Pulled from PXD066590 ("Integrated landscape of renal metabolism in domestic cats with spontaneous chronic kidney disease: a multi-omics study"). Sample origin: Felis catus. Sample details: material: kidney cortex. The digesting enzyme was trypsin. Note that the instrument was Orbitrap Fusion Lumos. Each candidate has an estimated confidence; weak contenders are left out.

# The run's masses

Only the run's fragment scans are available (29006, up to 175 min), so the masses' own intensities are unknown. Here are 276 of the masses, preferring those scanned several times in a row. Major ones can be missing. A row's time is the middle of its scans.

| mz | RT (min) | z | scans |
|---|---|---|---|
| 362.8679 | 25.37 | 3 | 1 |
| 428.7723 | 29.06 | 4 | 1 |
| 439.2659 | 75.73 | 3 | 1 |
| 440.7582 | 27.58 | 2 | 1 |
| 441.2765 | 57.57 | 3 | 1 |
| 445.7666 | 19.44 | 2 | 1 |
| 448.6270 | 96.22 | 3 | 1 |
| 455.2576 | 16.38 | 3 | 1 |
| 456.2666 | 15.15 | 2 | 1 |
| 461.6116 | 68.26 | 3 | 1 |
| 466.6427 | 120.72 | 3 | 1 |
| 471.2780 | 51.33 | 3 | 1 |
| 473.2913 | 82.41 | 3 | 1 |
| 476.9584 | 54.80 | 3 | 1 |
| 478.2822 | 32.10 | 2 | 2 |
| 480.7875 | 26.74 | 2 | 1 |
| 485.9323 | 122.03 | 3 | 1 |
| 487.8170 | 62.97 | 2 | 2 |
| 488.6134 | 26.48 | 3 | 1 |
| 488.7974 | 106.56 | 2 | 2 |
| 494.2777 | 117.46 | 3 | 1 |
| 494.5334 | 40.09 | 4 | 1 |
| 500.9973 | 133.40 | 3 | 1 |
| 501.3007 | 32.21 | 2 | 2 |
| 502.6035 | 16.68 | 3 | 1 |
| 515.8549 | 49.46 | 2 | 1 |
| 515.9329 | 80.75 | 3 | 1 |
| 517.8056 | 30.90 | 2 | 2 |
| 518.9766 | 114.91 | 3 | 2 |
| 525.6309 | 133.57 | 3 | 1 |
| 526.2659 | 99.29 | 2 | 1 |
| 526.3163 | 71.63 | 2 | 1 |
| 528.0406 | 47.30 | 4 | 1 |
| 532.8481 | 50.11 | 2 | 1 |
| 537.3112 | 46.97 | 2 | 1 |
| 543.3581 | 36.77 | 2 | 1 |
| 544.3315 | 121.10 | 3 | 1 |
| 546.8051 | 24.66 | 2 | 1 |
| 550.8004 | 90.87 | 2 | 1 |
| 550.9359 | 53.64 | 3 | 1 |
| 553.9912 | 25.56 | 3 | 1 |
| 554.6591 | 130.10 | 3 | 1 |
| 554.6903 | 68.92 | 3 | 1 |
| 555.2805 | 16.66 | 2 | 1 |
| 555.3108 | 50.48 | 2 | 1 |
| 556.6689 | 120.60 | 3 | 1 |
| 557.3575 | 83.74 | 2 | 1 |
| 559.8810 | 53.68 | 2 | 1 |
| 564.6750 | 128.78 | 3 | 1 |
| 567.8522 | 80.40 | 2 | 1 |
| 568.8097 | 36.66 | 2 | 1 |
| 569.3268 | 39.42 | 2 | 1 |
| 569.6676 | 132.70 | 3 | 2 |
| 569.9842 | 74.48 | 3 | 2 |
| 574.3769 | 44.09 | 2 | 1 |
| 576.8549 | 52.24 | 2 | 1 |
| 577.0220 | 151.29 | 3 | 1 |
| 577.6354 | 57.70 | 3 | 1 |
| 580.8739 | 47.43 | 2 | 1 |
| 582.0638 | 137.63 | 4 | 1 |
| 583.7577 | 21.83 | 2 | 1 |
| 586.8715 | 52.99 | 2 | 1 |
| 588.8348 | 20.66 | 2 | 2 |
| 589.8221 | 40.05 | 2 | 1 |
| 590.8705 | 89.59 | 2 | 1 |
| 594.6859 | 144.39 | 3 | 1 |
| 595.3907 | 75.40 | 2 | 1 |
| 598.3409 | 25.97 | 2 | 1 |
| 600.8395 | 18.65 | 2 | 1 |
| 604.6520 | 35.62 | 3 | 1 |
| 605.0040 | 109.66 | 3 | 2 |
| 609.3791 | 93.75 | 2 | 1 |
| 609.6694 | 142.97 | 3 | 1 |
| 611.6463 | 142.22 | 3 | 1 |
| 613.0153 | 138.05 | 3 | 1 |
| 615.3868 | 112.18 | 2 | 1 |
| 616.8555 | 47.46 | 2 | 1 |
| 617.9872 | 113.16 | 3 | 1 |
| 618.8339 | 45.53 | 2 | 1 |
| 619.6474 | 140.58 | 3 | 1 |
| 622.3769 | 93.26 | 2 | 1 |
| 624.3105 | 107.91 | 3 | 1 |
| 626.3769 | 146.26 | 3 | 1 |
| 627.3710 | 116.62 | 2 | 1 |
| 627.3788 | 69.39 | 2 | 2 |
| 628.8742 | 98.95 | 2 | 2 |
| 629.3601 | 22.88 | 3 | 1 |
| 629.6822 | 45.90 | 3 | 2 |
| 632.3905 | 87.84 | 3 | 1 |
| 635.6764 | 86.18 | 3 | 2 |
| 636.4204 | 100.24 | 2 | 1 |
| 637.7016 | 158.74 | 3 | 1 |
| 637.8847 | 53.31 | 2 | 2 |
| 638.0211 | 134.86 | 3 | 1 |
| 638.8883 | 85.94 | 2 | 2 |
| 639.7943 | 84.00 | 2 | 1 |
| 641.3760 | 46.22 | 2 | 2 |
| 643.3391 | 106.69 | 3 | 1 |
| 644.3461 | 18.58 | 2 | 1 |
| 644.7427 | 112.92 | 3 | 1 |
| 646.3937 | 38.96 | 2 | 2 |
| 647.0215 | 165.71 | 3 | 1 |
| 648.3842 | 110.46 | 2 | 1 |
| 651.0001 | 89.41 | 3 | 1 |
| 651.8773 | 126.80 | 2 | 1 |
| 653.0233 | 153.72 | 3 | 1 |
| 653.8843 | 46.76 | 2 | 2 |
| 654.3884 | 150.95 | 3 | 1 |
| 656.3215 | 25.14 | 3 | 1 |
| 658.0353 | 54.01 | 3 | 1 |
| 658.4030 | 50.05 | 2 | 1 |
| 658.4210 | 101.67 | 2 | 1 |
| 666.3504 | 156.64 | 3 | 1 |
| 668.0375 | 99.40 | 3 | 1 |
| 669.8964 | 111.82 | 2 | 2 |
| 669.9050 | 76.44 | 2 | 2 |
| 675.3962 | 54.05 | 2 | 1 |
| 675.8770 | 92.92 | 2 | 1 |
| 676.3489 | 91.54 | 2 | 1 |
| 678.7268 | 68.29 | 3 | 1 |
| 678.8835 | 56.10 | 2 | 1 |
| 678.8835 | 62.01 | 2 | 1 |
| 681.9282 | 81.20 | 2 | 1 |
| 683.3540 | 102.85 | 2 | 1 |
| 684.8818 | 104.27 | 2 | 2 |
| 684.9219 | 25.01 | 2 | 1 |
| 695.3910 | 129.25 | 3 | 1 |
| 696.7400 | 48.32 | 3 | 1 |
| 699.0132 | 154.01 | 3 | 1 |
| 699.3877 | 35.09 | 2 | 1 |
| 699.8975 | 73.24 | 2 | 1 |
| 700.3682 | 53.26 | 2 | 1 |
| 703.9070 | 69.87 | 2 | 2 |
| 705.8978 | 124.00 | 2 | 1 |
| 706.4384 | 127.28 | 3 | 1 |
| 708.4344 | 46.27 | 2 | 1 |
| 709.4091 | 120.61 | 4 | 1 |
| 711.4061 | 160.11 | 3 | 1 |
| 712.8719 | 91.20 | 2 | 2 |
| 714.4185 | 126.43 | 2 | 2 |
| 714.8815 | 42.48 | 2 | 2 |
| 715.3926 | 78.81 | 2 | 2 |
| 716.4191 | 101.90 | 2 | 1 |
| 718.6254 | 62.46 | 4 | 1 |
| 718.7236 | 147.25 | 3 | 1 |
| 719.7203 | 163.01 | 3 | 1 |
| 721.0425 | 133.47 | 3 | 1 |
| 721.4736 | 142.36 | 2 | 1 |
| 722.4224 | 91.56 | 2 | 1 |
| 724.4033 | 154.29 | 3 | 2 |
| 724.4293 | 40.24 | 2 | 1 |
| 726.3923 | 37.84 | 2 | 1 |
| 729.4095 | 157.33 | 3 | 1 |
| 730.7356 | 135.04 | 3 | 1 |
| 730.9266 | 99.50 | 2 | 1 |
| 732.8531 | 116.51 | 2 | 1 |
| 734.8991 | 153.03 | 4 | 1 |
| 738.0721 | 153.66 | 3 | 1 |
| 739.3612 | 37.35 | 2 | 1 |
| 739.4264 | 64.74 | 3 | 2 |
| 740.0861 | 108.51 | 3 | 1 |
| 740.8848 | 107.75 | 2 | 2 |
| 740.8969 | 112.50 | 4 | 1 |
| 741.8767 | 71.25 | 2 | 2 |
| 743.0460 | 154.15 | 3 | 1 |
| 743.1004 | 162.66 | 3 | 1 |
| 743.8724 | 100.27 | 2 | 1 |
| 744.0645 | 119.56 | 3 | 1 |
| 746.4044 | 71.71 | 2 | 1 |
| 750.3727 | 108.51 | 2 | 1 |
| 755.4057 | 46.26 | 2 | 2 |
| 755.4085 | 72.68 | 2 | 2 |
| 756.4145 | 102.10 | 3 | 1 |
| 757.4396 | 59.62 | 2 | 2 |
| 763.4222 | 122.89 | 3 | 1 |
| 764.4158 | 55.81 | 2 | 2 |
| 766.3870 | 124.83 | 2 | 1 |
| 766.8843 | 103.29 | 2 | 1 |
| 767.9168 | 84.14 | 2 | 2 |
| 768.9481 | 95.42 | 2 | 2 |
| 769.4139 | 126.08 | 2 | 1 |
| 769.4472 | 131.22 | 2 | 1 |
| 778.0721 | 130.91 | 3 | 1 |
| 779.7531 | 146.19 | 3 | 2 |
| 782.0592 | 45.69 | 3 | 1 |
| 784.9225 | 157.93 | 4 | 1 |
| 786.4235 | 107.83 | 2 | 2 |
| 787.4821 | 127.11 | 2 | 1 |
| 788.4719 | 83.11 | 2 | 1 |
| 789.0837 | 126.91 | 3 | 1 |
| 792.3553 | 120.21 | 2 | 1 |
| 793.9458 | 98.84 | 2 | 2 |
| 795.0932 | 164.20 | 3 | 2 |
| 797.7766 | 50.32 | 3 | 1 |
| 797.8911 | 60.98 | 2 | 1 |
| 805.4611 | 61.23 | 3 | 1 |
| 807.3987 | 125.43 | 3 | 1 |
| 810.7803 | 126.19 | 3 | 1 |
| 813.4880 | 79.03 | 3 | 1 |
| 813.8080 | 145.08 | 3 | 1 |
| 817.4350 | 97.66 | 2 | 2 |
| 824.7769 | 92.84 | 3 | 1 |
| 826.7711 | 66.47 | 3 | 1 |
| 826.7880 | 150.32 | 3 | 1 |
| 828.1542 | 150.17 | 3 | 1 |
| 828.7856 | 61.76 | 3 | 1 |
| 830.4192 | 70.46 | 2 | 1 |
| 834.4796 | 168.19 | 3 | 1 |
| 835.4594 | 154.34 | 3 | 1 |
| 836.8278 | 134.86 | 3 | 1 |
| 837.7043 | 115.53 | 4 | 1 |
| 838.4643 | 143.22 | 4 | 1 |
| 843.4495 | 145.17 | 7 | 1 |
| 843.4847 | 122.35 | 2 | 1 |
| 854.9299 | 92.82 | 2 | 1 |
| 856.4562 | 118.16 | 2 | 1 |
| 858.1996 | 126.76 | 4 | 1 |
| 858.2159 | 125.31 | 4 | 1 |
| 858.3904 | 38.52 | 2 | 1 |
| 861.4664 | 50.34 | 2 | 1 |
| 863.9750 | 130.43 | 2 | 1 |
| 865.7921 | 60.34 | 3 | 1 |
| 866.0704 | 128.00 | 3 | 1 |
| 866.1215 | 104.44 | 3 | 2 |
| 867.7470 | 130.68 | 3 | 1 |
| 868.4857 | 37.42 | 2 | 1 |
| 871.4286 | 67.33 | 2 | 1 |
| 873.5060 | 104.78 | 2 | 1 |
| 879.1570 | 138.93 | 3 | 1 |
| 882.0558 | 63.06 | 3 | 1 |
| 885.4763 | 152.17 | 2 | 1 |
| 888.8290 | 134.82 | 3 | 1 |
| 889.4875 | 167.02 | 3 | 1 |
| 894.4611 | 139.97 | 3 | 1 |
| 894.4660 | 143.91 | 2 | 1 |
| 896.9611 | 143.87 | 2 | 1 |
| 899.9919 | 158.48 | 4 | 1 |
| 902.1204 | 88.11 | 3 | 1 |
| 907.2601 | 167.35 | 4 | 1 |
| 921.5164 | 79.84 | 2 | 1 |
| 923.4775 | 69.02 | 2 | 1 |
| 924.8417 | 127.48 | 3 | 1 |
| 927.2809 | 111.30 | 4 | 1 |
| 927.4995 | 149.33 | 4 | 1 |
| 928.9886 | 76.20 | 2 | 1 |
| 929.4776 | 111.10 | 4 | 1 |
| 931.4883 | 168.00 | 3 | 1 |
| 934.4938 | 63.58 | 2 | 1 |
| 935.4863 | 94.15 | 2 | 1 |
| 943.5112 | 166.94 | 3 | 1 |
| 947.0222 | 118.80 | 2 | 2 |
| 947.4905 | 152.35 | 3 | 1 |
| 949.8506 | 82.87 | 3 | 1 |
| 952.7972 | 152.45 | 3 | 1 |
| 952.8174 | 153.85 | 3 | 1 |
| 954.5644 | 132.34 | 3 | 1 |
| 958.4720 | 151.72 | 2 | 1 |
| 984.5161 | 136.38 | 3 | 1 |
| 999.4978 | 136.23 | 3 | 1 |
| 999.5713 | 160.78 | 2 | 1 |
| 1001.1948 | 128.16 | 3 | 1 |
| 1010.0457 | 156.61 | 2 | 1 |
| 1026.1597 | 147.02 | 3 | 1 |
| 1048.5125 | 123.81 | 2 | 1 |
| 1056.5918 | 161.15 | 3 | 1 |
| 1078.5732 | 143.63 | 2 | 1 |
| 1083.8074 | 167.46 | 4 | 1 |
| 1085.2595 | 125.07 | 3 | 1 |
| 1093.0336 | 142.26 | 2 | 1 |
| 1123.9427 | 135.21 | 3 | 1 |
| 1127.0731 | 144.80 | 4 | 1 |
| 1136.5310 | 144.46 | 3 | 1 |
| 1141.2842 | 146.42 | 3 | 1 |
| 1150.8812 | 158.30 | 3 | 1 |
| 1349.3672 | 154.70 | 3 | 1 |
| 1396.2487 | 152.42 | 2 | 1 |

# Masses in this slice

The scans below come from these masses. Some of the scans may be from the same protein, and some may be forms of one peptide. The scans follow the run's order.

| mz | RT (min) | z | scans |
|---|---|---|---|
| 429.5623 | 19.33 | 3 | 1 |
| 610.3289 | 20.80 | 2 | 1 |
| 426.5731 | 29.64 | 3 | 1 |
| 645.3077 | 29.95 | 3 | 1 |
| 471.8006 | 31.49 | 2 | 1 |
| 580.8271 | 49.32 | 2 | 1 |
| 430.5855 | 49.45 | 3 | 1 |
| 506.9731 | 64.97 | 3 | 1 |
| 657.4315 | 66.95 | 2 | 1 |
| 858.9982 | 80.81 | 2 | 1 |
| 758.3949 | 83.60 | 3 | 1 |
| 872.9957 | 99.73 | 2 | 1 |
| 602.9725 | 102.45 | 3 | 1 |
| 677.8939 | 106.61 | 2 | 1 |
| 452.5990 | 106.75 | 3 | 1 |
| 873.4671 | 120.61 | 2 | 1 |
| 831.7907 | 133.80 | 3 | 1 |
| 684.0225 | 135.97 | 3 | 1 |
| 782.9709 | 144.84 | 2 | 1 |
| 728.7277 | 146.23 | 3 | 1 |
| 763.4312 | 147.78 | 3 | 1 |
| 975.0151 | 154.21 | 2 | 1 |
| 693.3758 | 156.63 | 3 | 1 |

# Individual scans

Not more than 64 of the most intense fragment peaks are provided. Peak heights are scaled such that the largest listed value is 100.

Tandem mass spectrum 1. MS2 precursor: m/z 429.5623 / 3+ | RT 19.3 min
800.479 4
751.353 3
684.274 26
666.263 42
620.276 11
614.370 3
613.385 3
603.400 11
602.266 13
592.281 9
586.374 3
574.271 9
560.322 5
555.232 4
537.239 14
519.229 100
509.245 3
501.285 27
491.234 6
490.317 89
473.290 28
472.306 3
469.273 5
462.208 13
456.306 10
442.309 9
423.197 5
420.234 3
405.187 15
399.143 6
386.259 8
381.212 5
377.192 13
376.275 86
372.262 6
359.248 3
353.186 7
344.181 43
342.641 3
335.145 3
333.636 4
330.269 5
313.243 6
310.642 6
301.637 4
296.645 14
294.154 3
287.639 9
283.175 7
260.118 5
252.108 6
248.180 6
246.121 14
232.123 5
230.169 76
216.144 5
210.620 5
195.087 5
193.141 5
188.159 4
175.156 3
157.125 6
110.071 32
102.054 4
Assignments: y1 +K(tmt) at 376.275; y2 +N at 490.317; y3 +I at 603.400; b4 at 423.197; b6 +GG at 537.239; b7 +M(ox) at 684.274; b7++ at 342.641; y1-NH3 at 359.248; y2-H2O at 472.306; y2-NH3 at 473.290; y3-NH3 at 586.374; y6-CH4SO at 800.479; b4-H2O at 405.187; b5-H2O at 462.208; b6-H2O at 519.229; b6-H2O++ at 260.118; b7-CH4SO at 620.276; b7-H2O at 666.263; b7-H2O++ at 333.636; a1 at 102.054; a6 at 509.245; internal HG at 195.087; internal HGG at 252.108; internal GVH at 294.154; internal HGGM(ox) at 399.143; Imm-H at 110.071; intact tag at 230.169
Likeliest peptide: EGVHGGM(ox)INK(tmt) - 99%
Source protein: Profilin (PFN1, A0ABI7ZTY4)

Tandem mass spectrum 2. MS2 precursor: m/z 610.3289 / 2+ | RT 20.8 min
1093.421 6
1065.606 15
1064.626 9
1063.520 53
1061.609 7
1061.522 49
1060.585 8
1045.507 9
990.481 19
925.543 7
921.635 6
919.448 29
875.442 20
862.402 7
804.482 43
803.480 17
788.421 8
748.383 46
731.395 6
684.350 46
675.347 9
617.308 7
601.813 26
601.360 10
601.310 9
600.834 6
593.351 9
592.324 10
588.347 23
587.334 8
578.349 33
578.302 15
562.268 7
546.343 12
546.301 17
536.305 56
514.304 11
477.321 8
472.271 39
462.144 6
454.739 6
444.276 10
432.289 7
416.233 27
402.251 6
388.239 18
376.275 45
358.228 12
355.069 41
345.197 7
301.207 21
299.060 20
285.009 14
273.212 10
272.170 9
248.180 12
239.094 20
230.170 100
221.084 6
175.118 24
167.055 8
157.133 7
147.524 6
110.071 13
Assignments: y1 +K(tmt) at 376.275; y2 +C(cam) at 536.305; y4 +PD at 748.383; y6 +GN at 919.448; b1 +(tmt)-A at 301.207; b2 +G at 358.228; b3 +N at 472.271; b5 +PD at 684.350; a1 at 273.212; a3 at 444.276; precursor-NH3++ at 601.813; intact tag at 230.170
Likeliest peptide: (tmt)-AGNPDC(cam)K(tmt) - 95%
Source protein: Xanthine dehydrogenase/oxidase (XDH, Q9MYW6)

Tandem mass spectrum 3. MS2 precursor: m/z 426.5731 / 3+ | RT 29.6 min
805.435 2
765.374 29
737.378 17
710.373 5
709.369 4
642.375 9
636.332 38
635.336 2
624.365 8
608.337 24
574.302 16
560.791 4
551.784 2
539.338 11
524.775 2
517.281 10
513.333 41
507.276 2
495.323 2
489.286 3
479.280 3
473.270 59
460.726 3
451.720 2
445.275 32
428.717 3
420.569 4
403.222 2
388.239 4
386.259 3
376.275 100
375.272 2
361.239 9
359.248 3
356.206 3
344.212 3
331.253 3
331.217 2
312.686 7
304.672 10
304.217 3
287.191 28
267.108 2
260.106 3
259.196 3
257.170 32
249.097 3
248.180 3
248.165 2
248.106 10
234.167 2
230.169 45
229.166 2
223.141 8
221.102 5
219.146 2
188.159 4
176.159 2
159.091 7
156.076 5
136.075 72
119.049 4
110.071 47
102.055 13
Assignments: -
Likeliest peptide: no reliable match

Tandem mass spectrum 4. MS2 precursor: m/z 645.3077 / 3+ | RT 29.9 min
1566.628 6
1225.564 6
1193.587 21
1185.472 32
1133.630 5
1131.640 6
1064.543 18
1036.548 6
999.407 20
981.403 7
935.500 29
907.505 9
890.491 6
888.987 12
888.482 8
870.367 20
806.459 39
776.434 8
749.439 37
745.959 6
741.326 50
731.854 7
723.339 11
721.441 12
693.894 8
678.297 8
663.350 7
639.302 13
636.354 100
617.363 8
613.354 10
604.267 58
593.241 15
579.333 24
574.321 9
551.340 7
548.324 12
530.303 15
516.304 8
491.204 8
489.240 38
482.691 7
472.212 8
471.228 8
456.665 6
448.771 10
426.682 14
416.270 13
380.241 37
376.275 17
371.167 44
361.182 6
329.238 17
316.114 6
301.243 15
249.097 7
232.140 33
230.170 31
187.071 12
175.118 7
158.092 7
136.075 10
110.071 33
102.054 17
Assignments: y1 +R at 175.118; y2 +G at 232.140; y3 +E at 361.182; y4 +Q at 489.240; y5 +D at 604.267; y6 +H at 741.326; y6++ at 371.167; y7 +E at 870.367; y8 +E at 999.407; y10 +GE at 1185.472; y10++ at 593.241; y12++ +GI at 678.297; b1 +(tmt)-V at 329.238; b2 +S at 416.270; b3 +Y at 579.333; b4 +G at 636.354; b5 +I at 749.439; b6 +G at 806.459; b7 +E at 935.500; b8 +E at 1064.543; b9 +E at 1193.587; b11++ +HD at 723.339; y1-NH3 at 158.092; y4-H2O at 471.228; y4-NH3 at 472.212; y7-H2O++ at 426.682; y8-H2O at 981.403; y8-H2O++ at 491.204; a1 at 301.243; a3 at 551.340; a5 at 721.441; a7 at 907.505; a8 at 1036.548; precursor-H2O+++ at 639.302; internal GE at 187.071; internal GEE at 316.114; Imm-E at 102.054; Imm-H at 110.071; Imm-Y at 136.075; intact tag at 230.170
Likeliest peptide: (tmt)-VSYGIGEEEHDQEGR - 99%
Source protein: DNA-(apurinic or apyrimidinic site) endonuclease (APEX1, A0ABI7XEN7)

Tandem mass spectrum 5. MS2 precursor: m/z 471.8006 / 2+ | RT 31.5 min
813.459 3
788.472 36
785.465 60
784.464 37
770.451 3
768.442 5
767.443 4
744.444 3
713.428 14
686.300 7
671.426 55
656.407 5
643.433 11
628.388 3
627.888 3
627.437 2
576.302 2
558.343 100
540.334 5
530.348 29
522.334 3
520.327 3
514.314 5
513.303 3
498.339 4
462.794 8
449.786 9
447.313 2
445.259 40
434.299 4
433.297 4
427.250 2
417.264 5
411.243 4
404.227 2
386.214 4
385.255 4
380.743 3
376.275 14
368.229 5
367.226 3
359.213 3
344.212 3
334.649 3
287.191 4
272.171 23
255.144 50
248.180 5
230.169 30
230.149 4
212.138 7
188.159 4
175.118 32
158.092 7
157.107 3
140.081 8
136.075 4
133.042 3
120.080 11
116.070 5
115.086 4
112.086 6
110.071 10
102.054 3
Assignments: y1 +R at 175.118; y2 +P at 272.171; y3 +I at 385.255; y4 +I at 498.339; y6 +GT at 656.407; b1 +(tmt)-G at 287.191; b2 +G at 344.212; b3 +T at 445.259; b4 +I at 558.343; b5 +I at 671.426; y1-H2O at 157.107; y1-NH3 at 158.092; y2-NH3 at 255.144; y3-NH3 at 368.229; b3-H2O at 427.250; b4-H2O at 540.334; a3 at 417.264; a4 at 530.348; a5 at 643.433; precursor-H2O++ at 462.794; Imm-R-NH3 at 112.086; intact tag at 230.169
Likeliest peptide: (tmt)-GGTIIPR - 99%
Source protein: Glucosidase II alpha subunit (GANAB, A0ABI8ARR4)

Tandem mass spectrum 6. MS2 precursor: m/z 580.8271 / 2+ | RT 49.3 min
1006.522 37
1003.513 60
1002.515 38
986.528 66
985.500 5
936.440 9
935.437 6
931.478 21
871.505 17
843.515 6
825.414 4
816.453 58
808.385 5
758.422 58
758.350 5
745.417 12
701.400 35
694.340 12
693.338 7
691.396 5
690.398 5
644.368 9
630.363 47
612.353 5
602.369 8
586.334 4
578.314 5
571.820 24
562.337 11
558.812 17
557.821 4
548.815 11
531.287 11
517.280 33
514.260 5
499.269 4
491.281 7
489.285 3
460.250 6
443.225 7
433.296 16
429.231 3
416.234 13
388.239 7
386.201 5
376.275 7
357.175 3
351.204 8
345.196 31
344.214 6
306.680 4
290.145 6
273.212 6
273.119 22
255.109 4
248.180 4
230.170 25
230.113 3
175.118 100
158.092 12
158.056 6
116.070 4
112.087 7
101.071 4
Assignments: y1 +R at 175.118; y2 +D at 290.145; y4 +GL at 460.250; y5 +A at 531.287; y6 +L at 644.368; y7 +T at 745.417; y8 +A at 816.453; b1 +(tmt)-D at 345.196; b2 +A at 416.234; b3 +T at 517.280; b4 +L at 630.363; b5 +A at 701.400; b6 +G at 758.422; b7 +L at 871.505; b8 +D at 986.528; y1-NH3 at 158.092; y2-NH3 at 273.119; y3-NH3 at 386.201; y4-NH3 at 443.225; y5-NH3 at 514.260; b3-H2O at 499.269; b4-H2O at 612.353; a2 at 388.239; a3 at 489.285; a4 at 602.369; a7 at 843.515; precursor-H2O++ at 571.820; internal AGLD at 357.175; Imm-R-NH3 at 112.087; intact tag at 230.170
Likeliest peptide: (tmt)-DATLAGLDR - 99%
Source protein: enoyl-CoA hydratase (HADHA, A0ABI7XMS2)

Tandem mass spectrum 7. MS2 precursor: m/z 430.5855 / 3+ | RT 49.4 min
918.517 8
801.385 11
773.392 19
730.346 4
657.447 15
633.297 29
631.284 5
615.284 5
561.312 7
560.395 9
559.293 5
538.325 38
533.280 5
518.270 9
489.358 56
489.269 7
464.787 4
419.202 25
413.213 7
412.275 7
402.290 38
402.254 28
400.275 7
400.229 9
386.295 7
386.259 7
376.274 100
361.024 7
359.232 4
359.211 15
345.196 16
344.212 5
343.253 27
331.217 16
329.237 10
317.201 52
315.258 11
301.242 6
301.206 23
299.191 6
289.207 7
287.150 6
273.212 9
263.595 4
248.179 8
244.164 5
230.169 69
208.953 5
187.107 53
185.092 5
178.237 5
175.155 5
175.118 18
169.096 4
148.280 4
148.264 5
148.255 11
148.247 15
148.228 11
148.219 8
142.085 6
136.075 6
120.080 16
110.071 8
Assignments: y1 +K(tmt) at 376.274; y2 +L at 489.358; y3 +A at 560.395; y4 +P at 657.447; y6++ +RD at 464.787; y7++ +F at 538.325; b4 at 518.270; b5 +D at 633.297; b6 +P at 730.346; b7 +A at 801.385; b5-H2O at 615.284; a2 at 187.107; a7 at 773.392; internal FRD at 419.202; Imm-F at 120.080; intact tag at 230.169
Likeliest peptide: DVFRDPALK(tmt) - 99%
Source protein: 60S ribosomal protein L27 (RPL27, A0ABI7WPE6)

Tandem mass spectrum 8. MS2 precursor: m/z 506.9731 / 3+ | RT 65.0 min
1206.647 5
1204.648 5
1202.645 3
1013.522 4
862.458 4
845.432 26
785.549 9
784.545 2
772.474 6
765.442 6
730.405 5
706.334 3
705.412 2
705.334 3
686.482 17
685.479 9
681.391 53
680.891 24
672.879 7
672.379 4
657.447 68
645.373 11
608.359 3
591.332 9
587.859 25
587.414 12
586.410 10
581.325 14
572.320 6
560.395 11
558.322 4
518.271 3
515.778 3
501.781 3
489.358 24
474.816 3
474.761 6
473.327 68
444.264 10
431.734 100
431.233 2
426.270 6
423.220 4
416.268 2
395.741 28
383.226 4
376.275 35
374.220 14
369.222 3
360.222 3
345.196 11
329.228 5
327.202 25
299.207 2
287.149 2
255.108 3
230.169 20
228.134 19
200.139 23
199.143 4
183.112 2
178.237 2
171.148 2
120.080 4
Against scan 7, the neutral mass is about 229.16 Da heavier. The peaks in common include scan 7's y1, y2, y3 and y4. Moved by the same mass: scan 7's b5 to 862.458.
Assignments: y1 +K(tmt) at 376.275; y2 +L at 489.358; y3 +A at 560.395; y4 +P at 657.447; y4++ at 329.228; y5 +D at 772.474; y8++ +VFR at 587.859; b1 +(tmt)-D at 345.196; b2 +V at 444.264; b3 +F at 591.332; b4++ +R at 374.220; b5 +D at 862.458; b5++ at 431.734; b7++ +PA at 515.778; b8++ +L at 572.320; b4-NH3 at 730.405; b5-NH3 at 845.432; b5-NH3++ at 423.220; b7-NH3 at 1013.522; a2 at 416.268; internal VFRD at 518.271; Imm-F at 120.080; intact tag at 230.169
Likeliest peptide: (tmt)-DVFRDPALK(tmt) - 99%
Source protein: 60S ribosomal protein L27 (RPL27, A0ABI7WPE6)

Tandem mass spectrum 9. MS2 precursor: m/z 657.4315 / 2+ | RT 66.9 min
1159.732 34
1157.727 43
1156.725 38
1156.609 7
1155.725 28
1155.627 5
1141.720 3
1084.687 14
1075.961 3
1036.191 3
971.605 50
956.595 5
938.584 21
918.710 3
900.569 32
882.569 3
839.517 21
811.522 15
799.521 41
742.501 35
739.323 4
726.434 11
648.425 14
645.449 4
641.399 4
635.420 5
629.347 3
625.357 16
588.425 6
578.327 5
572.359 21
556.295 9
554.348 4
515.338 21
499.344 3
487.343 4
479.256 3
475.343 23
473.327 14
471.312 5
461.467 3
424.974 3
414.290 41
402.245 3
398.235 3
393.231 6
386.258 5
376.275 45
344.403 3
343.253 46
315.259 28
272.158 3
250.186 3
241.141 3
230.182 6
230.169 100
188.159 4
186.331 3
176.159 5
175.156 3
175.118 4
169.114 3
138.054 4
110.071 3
Assignments: y1 +K(tmt) at 376.275; y2 +V at 475.343; y3 +I at 588.425; y4 +G at 645.449; y5 +P at 742.501; y6 +G at 799.521; y7 +T at 900.569; y8 +A at 971.605; b1 +(tmt)-I at 343.253; b2 +A at 414.290; b3 +T at 515.338; b4 +G at 572.359; b6 +PG at 726.434; b7 +I at 839.517; b8 +V at 938.584; b4-H2O at 554.348; a1 at 315.259; a3 at 487.343; a7 at 811.522; precursor-H2O++ at 648.425; intact tag at 230.169
Likeliest peptide: (tmt)-IATGPGIVK(tmt) - 99%
Source protein: Synaptophysin like 1 (SYPL1, A0ABI7XC66)

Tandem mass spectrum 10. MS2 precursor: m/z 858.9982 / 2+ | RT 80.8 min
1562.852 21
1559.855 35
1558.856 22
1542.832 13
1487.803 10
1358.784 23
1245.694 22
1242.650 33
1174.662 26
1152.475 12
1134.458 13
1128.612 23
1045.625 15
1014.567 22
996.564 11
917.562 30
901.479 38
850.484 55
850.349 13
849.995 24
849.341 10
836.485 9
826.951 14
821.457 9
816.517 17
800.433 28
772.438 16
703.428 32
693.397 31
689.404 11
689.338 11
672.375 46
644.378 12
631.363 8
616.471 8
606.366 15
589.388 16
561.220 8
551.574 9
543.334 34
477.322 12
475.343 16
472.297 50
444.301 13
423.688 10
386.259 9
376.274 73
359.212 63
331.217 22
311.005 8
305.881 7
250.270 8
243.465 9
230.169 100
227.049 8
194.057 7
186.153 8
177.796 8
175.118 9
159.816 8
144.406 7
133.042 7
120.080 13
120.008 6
Assignments: y1 +K(tmt) at 376.274; y2 +V at 475.343; y3 +N at 589.388; y4 +N at 703.428; y5 +L at 816.517; y6 +T at 917.562; y7 +Q at 1045.625; y8 +E at 1174.662; y9 +A at 1245.694; y10 +L at 1358.784; b1 +(tmt)-E at 359.212; b2 +L at 472.297; b3 +A at 543.334; b4 +E at 672.375; b5 +Q at 800.433; b6 +T at 901.479; b7 +L at 1014.567; b8 +N at 1128.612; b9 +N at 1242.650; b7-H2O at 996.564; a1 at 331.217; a2 at 444.301; a4 at 644.378; a5 at 772.438; precursor-H2O++ at 849.995; precursor-NH3++ at 850.484; intact tag at 230.169
Likeliest peptide: (tmt)-ELAEQTLNNVK(tmt) - 99%
Source protein: ATP-dependent RNA helicase (DDX1, A0ABI7X6H9)

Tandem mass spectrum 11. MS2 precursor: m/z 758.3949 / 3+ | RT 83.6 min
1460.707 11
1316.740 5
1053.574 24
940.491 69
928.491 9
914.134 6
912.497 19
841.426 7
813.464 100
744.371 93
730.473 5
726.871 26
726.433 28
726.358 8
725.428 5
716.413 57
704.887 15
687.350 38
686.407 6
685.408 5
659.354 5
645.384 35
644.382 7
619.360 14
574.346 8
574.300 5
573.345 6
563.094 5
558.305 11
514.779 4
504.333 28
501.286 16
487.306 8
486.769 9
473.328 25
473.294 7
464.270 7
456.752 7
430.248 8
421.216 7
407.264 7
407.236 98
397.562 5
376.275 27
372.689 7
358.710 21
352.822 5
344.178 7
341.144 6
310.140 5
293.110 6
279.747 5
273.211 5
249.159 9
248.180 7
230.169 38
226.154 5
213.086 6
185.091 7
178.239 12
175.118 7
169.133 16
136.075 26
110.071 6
Assignments: y1 +K(tmt) at 376.275; y2 +Q at 504.333; y3 +D at 619.360; y4 +P at 716.413; y4++ at 358.710; y5 +P at 813.464; y5++ at 407.236; y6 +D at 928.491; b2 +(tmt)-EA at 430.248; b3 +A at 501.286; b4 +G at 558.305; b5 +E at 687.350; b6 +G at 744.371; b7 +P at 841.426; b8 +V at 940.491; b9 +L at 1053.574; b12 +YED at 1460.707; y2-NH3 at 487.306; b6-H2O at 726.358; a3 at 473.294; a5 at 659.354; a8 at 912.497; internal DP-CO at 185.091; internal DP at 213.086; internal YE at 293.110; internal DPP at 310.140; internal PDQ at 341.144; Imm-Y at 136.075; intact tag at 230.169
Likeliest peptide: (tmt)-EAAGEGPVLYEDPPDQK(tmt) - 99%
Source protein: DNA-(apurinic or apyrimidinic site) endonuclease (APEX1, A0ABI7XEN7)

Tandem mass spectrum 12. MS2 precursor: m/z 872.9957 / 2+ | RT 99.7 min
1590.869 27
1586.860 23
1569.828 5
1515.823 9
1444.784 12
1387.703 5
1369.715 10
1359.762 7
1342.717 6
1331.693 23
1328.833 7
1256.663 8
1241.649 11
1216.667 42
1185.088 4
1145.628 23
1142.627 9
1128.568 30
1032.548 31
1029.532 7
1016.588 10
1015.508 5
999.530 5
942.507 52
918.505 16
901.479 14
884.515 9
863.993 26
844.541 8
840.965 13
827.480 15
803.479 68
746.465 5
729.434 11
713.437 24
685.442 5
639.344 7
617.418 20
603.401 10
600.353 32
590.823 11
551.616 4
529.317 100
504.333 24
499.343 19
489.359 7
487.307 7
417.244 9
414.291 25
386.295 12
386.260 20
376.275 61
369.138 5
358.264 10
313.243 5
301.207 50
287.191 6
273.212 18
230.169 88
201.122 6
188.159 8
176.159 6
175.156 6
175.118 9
Assignments: y1 +K(tmt) at 376.275; y2 +Q at 504.333; y3 +L at 617.418; y4 +E at 746.465; y5 +G at 803.479; y6 +D at 918.505; y7 +N at 1032.548; y8 +L at 1145.628; y9 +A at 1216.667; y10 +D at 1331.693; y11 +I at 1444.784; b1 +(tmt)-A at 301.207; b2 +I at 414.291; b3 +D at 529.317; b4 +A at 600.353; b5 +L at 713.437; b6 +N at 827.480; b7 +D at 942.507; b8 +G at 999.530; b9 +E at 1128.568; b10 +L at 1241.649; b11 +Q at 1369.715; y1-H2O at 358.264; y2-NH3 at 487.307; y4-NH3 at 729.434; y6-NH3 at 901.479; a1 at 273.212; a2 at 386.295; a5 at 685.442; precursor-H2O++ at 863.993; intact tag at 230.169
Likeliest peptide: (tmt)-AIDALNDGELQK(tmt) - 99%
Source protein: STI1 domain-containing protein (ST13, A0ABI8ABR4)

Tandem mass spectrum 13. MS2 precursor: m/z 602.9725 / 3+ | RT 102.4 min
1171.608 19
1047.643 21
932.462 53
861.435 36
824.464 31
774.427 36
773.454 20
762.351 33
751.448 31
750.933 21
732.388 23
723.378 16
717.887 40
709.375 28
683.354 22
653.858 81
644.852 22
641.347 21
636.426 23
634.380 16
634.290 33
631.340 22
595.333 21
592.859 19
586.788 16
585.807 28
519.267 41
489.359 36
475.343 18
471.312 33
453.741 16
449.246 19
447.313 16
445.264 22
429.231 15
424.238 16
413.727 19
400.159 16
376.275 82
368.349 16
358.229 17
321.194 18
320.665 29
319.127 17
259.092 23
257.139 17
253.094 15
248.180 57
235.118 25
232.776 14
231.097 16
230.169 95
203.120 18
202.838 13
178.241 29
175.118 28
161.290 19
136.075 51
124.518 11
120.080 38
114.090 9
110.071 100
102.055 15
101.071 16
Assignments: y1 +R at 175.118; y4 +GWT at 519.267; y5 +D at 634.290; y6 +Q at 762.351; b1 +(tmt)-Q at 358.229; b2 +L at 471.312; b3 +C(cam) at 631.340; b4 +T at 732.388; b5 +E at 861.435; b6 +A at 932.462; Imm-Q at 101.071; Imm-E at 102.055; intact tag at 230.169
Likeliest peptide: (tmt)-QLC(cam)TEALQDGWTR - 99%
Source protein: L-fuconate dehydratase (ENOSF1, A0ABI7WES6)

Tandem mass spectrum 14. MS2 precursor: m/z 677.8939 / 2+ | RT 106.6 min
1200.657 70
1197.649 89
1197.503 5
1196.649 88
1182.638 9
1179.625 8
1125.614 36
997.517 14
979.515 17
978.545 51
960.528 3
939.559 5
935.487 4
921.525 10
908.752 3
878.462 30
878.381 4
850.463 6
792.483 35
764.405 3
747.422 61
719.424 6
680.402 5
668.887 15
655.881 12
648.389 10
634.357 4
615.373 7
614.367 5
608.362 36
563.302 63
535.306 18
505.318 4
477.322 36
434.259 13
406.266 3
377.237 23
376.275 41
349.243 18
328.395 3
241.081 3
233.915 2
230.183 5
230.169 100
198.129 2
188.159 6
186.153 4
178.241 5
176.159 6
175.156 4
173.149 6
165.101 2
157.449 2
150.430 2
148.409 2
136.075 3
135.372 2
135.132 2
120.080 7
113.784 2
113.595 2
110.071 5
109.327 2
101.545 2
Assignments: y1 +K(tmt) at 376.275; y2 +T at 477.322; y3 +M at 608.362; y5 +LA at 792.483; y6 +E at 921.525; y7 +G at 978.545; b1 +(tmt)-F at 377.237; b2 +G at 434.259; b3 +E at 563.302; b5 +LA at 747.422; b6 +M at 878.462; b7 +T at 979.515; y7-H2O at 960.528; a1 at 349.243; a2 at 406.266; a3 at 535.306; a5 at 719.424; a6 at 850.463; precursor-H2O++ at 668.887; Imm-F at 120.080; intact tag at 230.169
Likeliest peptide: (tmt)-FGELAMTK(tmt) - 99%
Source protein: enoyl-CoA hydratase (HADHA, A0ABI7XMS2)

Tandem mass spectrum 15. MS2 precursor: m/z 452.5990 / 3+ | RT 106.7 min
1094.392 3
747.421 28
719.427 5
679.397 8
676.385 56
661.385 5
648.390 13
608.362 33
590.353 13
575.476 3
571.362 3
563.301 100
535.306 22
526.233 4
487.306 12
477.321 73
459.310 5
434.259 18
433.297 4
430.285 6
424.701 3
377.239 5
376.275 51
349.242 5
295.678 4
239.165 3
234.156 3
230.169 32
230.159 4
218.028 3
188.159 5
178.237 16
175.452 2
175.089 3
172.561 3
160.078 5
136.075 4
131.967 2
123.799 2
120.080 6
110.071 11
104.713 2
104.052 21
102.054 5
Assignments: y1 +K(tmt) at 376.275; y2 +T at 477.321; y2++ at 239.165; y3 +M at 608.362; y4 +A at 679.397; b1 +(tmt)-F at 377.239; b2 +G at 434.259; b3 +E at 563.301; b4 +L at 676.385; b5 +A at 747.421; y2-H2O at 459.310; y2-H2O++ at 230.159; y3-H2O at 590.353; y3-H2O++ at 295.678; y4-H2O at 661.385; a1 at 349.242; a3 at 535.306; a4 at 648.390; a5 at 719.427; Imm-E at 102.054; Imm-M at 104.052; Imm-F at 120.080; intact tag at 230.169
Likeliest peptide: (tmt)-FGELAMTK(tmt) with an M+1 precursor - 99%
Source protein: enoyl-CoA hydratase (HADHA, A0ABI7XMS2)

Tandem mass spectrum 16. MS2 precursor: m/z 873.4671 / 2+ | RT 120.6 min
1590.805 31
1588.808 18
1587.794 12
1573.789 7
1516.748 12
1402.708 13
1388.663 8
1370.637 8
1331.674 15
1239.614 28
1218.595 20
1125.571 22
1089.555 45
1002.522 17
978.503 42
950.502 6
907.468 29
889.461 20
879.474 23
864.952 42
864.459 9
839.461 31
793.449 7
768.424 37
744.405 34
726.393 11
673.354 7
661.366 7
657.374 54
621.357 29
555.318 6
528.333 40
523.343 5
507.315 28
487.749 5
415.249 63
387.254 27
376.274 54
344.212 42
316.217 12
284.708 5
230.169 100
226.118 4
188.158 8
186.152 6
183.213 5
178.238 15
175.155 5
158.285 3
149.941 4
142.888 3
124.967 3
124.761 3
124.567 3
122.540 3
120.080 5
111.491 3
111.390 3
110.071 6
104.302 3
Assignments: y1 +K(tmt) at 376.274; y2 +M at 507.315; y3 +N at 621.357; y4 +F at 768.424; y5 +A at 839.461; y6 +Y at 1002.522; y7 +S at 1089.555; y8 +E at 1218.595; y9 +L at 1331.674; y10 +A at 1402.708; b1 +(tmt)-N at 344.212; b2 +A at 415.249; b3 +L at 528.333; b4 +E at 657.374; b5 +S at 744.405; b6 +Y at 907.468; b7 +A at 978.503; b8 +F at 1125.571; b9 +N at 1239.614; b5-H2O at 726.393; b6-H2O at 889.461; a1 at 316.217; a2 at 387.254; a6 at 879.474; precursor-H2O++ at 864.459; precursor-NH3++ at 864.952; Imm-F at 120.080; intact tag at 230.169
Likeliest peptide: (tmt)-NALESYAFNMK(tmt) - 99%
Source protein: Heat shock protein family A (Hsp70) member 1B (LOC105260573, A0ABI7Y0D6)

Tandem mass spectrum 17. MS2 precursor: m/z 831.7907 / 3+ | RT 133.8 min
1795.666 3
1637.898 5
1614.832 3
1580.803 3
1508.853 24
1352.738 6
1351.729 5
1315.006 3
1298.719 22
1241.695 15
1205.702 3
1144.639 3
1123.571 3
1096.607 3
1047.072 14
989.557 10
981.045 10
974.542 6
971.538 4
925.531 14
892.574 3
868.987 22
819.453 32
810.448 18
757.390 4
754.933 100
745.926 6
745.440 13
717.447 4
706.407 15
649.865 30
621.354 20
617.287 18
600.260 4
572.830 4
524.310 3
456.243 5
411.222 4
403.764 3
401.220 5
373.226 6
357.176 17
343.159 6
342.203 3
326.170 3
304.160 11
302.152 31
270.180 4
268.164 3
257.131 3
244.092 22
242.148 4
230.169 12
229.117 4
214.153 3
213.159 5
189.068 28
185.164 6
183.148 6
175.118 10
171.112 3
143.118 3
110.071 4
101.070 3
Assignments: y1 +R at 175.118; y2 +E at 304.160; y5 +PSE at 617.287; y6 +K(tmt) at 974.542; y8 +GL at 1144.639; y8++ at 572.830; y9 +P at 1241.695; y9++ at 621.354; y10 +G at 1298.719; y10++ at 649.865; y11++ +L at 706.407; y12 +P at 1508.853; y12++ at 754.933; y13 +E at 1637.898; y13++ at 819.453; y14++ +V at 868.987; y15++ +L at 925.531; y16++ +Q at 989.557; y17++ +D at 1047.072; y18++ +V at 1096.607; b2 +MG at 189.068; b3 +L at 302.152; b4 +V at 401.220; b7 +DQL at 757.390; y5-NH3 at 600.260; y12-H2O++ at 745.926; y13-H2O++ at 810.448; y16-NH3++ at 981.045; a4 at 373.226; internal GL-CO at 143.118; internal GL at 171.112; internal LV-CO at 185.164; internal LV at 213.159; internal QL-CO at 214.153; internal VE at 229.117; internal QL at 242.148; internal DQ at 244.092; internal PLG at 268.164; internal GLV at 270.180; internal VEP at 326.170; internal LVE at 342.203; internal VDQ at 343.159; internal DQL at 357.176; internal LVDQ at 456.243; Imm-Q at 101.070; intact tag at 230.169
Likeliest peptide: MGLVDQLVEPLGPGLK(tmt)PSEER - 99%
Source protein: enoyl-CoA hydratase (HADHA, A0ABI7XMS2)

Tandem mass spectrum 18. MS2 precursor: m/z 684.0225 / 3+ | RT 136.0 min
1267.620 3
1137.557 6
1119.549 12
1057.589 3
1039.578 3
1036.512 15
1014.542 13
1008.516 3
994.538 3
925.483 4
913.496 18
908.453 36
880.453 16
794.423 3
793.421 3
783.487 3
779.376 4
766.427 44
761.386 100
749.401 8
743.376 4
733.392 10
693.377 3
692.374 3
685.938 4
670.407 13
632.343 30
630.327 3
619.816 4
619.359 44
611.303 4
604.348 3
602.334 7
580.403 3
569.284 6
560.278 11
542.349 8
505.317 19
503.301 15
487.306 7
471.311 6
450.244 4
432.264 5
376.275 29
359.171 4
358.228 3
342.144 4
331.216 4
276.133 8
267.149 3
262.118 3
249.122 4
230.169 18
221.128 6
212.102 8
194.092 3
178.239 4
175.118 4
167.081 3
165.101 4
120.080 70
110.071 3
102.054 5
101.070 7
Assignments: y1 +K(tmt) at 376.275; y2 +E at 505.317; y3 +N at 619.359; y4 +F at 766.427; y5 +F at 913.496; y6 +T at 1014.542; b1 +(tmt)-T at 331.216; b2 +T at 432.264; b3 +A at 503.301; b4 +E at 632.343; b5 +E at 761.386; b6 +F at 908.453; b7 +Q at 1036.512; b8 +T at 1137.557; y2-H2O at 487.306; y3-NH3 at 602.334; y4-NH3 at 749.401; b5-H2O at 743.376; b8-H2O at 1119.549; a4 at 604.348; a5 at 733.392; a6 at 880.453; a7 at 1008.516; internal TF-CO at 221.128; internal TF at 249.122; internal FN at 262.118; internal FQ at 276.133; Imm-Q at 101.070; Imm-E at 102.054; Imm-F at 120.080; intact tag at 230.169
Likeliest peptide: (tmt)-TTAEEFQTFFNEK(tmt) - 99%
Source protein: Prothrombin (F2, A0ABI7XSQ2)

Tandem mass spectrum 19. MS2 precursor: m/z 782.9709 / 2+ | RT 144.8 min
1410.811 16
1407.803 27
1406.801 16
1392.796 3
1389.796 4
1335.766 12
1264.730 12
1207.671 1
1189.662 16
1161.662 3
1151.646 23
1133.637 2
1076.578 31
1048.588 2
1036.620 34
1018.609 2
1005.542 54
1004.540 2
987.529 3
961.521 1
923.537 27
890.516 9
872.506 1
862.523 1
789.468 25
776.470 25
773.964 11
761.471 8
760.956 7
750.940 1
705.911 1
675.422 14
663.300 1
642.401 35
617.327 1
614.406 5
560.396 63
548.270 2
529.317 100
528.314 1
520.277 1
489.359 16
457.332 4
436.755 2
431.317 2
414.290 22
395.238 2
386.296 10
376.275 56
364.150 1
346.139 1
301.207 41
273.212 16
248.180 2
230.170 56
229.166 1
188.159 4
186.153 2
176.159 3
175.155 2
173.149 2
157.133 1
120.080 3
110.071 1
Assignments: y1 +K(tmt) at 376.275; y2 +I at 489.359; y3 +A at 560.396; y4 +D at 675.422; y5 +T at 776.470; y6 +F at 923.537; y7 +L at 1036.620; y8 +D at 1151.646; y9 +I at 1264.730; b1 +(tmt)-A at 301.207; b2 +I at 414.290; b3 +D at 529.317; b4 +L at 642.401; b5 +F at 789.468; b6 +T at 890.516; b7 +D at 1005.542; b8 +A at 1076.578; b9 +I at 1189.662; y7-H2O at 1018.609; y8-H2O at 1133.637; b6-H2O at 872.506; b7-H2O at 987.529; a1 at 273.212; a2 at 386.296; a4 at 614.406; a5 at 761.471; a6 at 862.523; a8 at 1048.588; a9 at 1161.662; precursor-H2O++ at 773.964; internal FTD-H2O at 346.139; internal FTD at 364.150; Imm-F at 120.080; intact tag at 230.170
Likeliest peptide: (tmt)-AIDLFTDAIK(tmt) - 99%
Source protein: STI1 domain-containing protein (ST13, A0ABI8ABR4)

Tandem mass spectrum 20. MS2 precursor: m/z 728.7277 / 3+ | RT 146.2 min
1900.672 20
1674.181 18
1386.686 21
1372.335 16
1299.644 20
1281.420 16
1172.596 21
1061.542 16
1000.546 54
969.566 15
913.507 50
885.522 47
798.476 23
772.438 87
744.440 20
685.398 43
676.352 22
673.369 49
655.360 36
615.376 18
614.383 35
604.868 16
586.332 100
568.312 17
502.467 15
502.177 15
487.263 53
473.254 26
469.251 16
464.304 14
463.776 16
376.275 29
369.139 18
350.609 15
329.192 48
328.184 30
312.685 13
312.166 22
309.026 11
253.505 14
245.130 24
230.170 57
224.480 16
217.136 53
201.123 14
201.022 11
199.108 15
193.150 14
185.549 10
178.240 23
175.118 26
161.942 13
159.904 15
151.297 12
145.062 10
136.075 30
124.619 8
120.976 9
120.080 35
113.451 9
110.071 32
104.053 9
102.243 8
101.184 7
Assignments: y1 +R at 175.118; y3 +PG at 329.192; y5 +GT at 487.263; y7 +VV at 685.398; y8 +I at 798.476; y9 +D at 913.507; y13 at 1299.644; b2 +(tmt)-DQ at 473.254; b3 +L at 586.332; b4 +S at 673.369; b5 +V at 772.438; b6 +L at 885.522; b7 +D at 1000.546; b9 +N(deam)G at 1172.596; b11 +VD at 1386.686; y3-NH3 at 312.166; y5-H2O at 469.251; y6-H2O at 568.312; b4-H2O at 655.360; a5 at 744.440; internal TP at 199.108; internal LS at 201.123; internal VLD at 328.184; intact tag at 230.170
Likeliest peptide: (tmt)-DQLSVLDN(deam)GVDIVVGTPGR - 95%
Source protein: ATP-dependent RNA helicase (DDX1, A0ABI7X6H9)

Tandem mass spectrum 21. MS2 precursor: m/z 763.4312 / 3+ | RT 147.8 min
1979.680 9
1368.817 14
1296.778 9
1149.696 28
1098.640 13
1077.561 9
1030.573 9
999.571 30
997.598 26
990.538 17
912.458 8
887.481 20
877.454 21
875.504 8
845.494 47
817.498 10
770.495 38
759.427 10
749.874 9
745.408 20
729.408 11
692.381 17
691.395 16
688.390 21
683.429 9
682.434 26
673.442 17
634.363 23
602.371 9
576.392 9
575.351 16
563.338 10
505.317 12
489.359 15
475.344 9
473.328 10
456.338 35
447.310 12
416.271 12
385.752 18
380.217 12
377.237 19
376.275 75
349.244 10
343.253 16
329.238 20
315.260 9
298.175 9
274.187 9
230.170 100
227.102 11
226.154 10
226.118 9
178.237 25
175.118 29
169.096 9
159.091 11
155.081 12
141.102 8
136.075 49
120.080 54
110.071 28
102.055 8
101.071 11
Assignments: y1 +K(tmt) at 376.275; y2 +E at 505.317; y3 +E at 634.363; y5 +IQ at 875.504; y6 +D at 990.538; y7 +S at 1077.561; b1 +(tmt)-L at 343.253; b2 +L at 456.338; b4 +PE at 682.434; b5 +Y at 845.494; b7 +PG at 999.571; b8 +V at 1098.640; a1 at 315.260; a5 at 817.498; Imm-Q at 101.071; Imm-E at 102.055; Imm-Y at 136.075; intact tag at 230.170
Likeliest peptide: (tmt)-LLPEYPGVLSDIQEEK(tmt) - 99%
Source protein: Dihydrofolate reductase (DHFR, A0ABI7YZ00)

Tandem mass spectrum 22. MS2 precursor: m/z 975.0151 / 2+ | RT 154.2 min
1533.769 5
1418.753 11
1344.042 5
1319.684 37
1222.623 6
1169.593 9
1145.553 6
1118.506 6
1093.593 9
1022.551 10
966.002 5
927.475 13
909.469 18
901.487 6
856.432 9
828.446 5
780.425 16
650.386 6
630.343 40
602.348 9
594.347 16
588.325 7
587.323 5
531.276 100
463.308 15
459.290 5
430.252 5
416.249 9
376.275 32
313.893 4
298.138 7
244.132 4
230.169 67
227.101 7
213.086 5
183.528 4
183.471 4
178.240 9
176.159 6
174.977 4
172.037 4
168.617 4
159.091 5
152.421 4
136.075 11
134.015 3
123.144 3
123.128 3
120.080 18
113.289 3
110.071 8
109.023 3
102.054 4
Assignments: y1 +K(tmt) at 376.275; y2 +S at 463.308; y3 +M at 594.347; y4 +W at 780.425; y5 +E at 909.469; y6 +I at 1022.551; y7 +A at 1093.593; y8 +E at 1222.623; y9 +P at 1319.684; y10 +V at 1418.753; y11 +D at 1533.769; b1 +(tmt)-W at 416.249; b2 +D at 531.276; b3 +V at 630.343; b5 +PE at 856.432; b6 +A at 927.475; b8 +IE at 1169.593; a3 at 602.348; a5 at 828.446; precursor-H2O++ at 966.002; internal PE at 227.101; internal PEA at 298.138; Imm-E at 102.054; Imm-W at 159.091; intact tag at 230.169
Likeliest peptide: (tmt)-WDVPEAIEWMSK(tmt) - 99%
Source protein: L-fuconate dehydratase (ENOSF1, A0ABI7WES6)

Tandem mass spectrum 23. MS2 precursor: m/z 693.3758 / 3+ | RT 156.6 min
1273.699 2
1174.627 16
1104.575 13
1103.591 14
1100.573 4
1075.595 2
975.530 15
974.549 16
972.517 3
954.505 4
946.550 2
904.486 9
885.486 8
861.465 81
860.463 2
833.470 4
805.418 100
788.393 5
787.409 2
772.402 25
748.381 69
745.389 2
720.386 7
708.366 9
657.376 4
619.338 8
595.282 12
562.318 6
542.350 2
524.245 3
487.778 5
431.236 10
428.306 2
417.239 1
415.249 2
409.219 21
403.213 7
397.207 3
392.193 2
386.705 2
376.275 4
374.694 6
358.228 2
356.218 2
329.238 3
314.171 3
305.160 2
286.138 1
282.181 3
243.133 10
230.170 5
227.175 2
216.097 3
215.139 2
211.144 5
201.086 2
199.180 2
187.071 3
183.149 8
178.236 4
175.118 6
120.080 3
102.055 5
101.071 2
Assignments: y1 +R at 175.118; y3 +SF at 409.219; y4 +D at 524.245; y5 +A at 595.282; y6 +L at 708.366; y7 +P at 805.418; y7++ at 403.213; y8 +V at 904.486; y9 +A at 975.530; y10 +E at 1104.575; b1 +(tmt)-Q at 358.228; b2 +G at 415.249; b3 +F at 562.318; b4 +G at 619.338; b5 +E at 748.381; b6 +L at 861.465; b7 +L at 974.549; b8 +E at 1103.591; b9 +A at 1174.627; b10 +V at 1273.699; y2-NH3 at 305.160; y3-NH3 at 392.193; y7-H2O at 787.409; y7-NH3 at 788.393; a5 at 720.386; a6 at 833.470; a7 at 946.550; a8 at 1075.595; internal PL-CO at 183.149; internal GE at 187.071; internal LL-CO at 199.180; internal EA at 201.086; internal PL at 211.144; internal EL-CO at 215.139; internal LL at 227.175; internal EL at 243.133; internal PLA at 282.181; internal LEA at 314.171; internal ELL at 356.218; internal EAVP at 397.207; Imm-Q at 101.071; Imm-E at 102.055; Imm-F at 120.080; intact tag at 230.170
Likeliest peptide: (tmt)-QGFGELLEAVPLADSFR - 99%
Source protein: DNA-(apurinic or apyrimidinic site) endonuclease (APEX1, A0ABI7XEN7)

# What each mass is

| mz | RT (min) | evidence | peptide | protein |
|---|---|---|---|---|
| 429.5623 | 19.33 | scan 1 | EGVHGGM(ox)INK(tmt) | PFN1 |
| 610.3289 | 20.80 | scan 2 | (tmt)-AGNPDC(cam)K(tmt) | XDH |
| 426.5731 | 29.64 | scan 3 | unknown | - |
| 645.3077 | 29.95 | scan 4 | (tmt)-VSYGIGEEEHDQEGR | APEX1 |
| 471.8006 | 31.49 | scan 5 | (tmt)-GGTIIPR | GANAB |
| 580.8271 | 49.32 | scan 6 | (tmt)-DATLAGLDR | HADHA |
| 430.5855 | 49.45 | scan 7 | DVFRDPALK(tmt) | RPL27 |
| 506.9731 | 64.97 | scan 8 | (tmt)-DVFRDPALK(tmt) | RPL27 |
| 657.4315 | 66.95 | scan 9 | (tmt)-IATGPGIVK(tmt) | SYPL1 |
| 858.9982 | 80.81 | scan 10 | (tmt)-ELAEQTLNNVK(tmt) | DDX1 |
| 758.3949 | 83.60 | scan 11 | (tmt)-EAAGEGPVLYEDPPDQK(tmt) | APEX1 |
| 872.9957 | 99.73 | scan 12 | (tmt)-AIDALNDGELQK(tmt) | ST13 |
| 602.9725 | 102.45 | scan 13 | (tmt)-QLC(cam)TEALQDGWTR | ENOSF1 |
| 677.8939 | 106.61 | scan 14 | (tmt)-FGELAMTK(tmt) | HADHA |
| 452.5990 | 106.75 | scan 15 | (tmt)-FGELAMTK(tmt) with an M+1 precursor | HADHA |
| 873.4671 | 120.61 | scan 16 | (tmt)-NALESYAFNMK(tmt) | Heat shock protein family A (Hsp70) member 1B (A0ABI7Y0D6) |
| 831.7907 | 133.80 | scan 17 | MGLVDQLVEPLGPGLK(tmt)PSEER | HADHA |
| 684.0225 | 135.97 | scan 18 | (tmt)-TTAEEFQTFFNEK(tmt) | Prothrombin (A0ABI7XSQ2) |
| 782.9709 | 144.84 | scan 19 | (tmt)-AIDLFTDAIK(tmt) | ST13 |
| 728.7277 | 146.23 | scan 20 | (tmt)-DQLSVLDN(deam)GVDIVVGTPGR | DDX1 |
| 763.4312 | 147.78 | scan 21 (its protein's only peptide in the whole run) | (tmt)-LLPEYPGVLSDIQEEK(tmt) | DHFR (rests on one peptide) |
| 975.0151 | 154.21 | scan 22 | (tmt)-WDVPEAIEWMSK(tmt) | ENOSF1 |
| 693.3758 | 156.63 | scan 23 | (tmt)-QGFGELLEAVPLADSFR | APEX1 |

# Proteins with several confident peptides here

- Scans 4, 11 and 23: 3 peptides of DNA-(apurinic or apyrimidinic site) endonuclease (APEX1, A0ABI7XEN7). These scans cover residues 150-166, 256-270 and 352-368 of its 432 residues.
- Scans 6, 14, 15 and 17: 3 peptides of enoyl-CoA hydratase (HADHA, A0ABI7XMS2). These scans cover residues 215-235, 327-334 and 391-399 of its 791 residues.
- Scans 10 and 20: 2 peptides of ATP-dependent RNA helicase (DDX1, A0ABI7X6H9). These scans cover residues 297-307 and 331-349 of its 740 residues.
- Scans 12 and 19: 2 peptides of STI1 domain-containing protein (ST13, A0ABI8ABR4). These scans cover residues 121-142 of its 369 residues.
- Scans 13 and 22: 2 peptides of L-fuconate dehydratase (ENOSF1, A0ABI7WES6). These scans cover residues 206-218 and 255-266 of its 443 residues.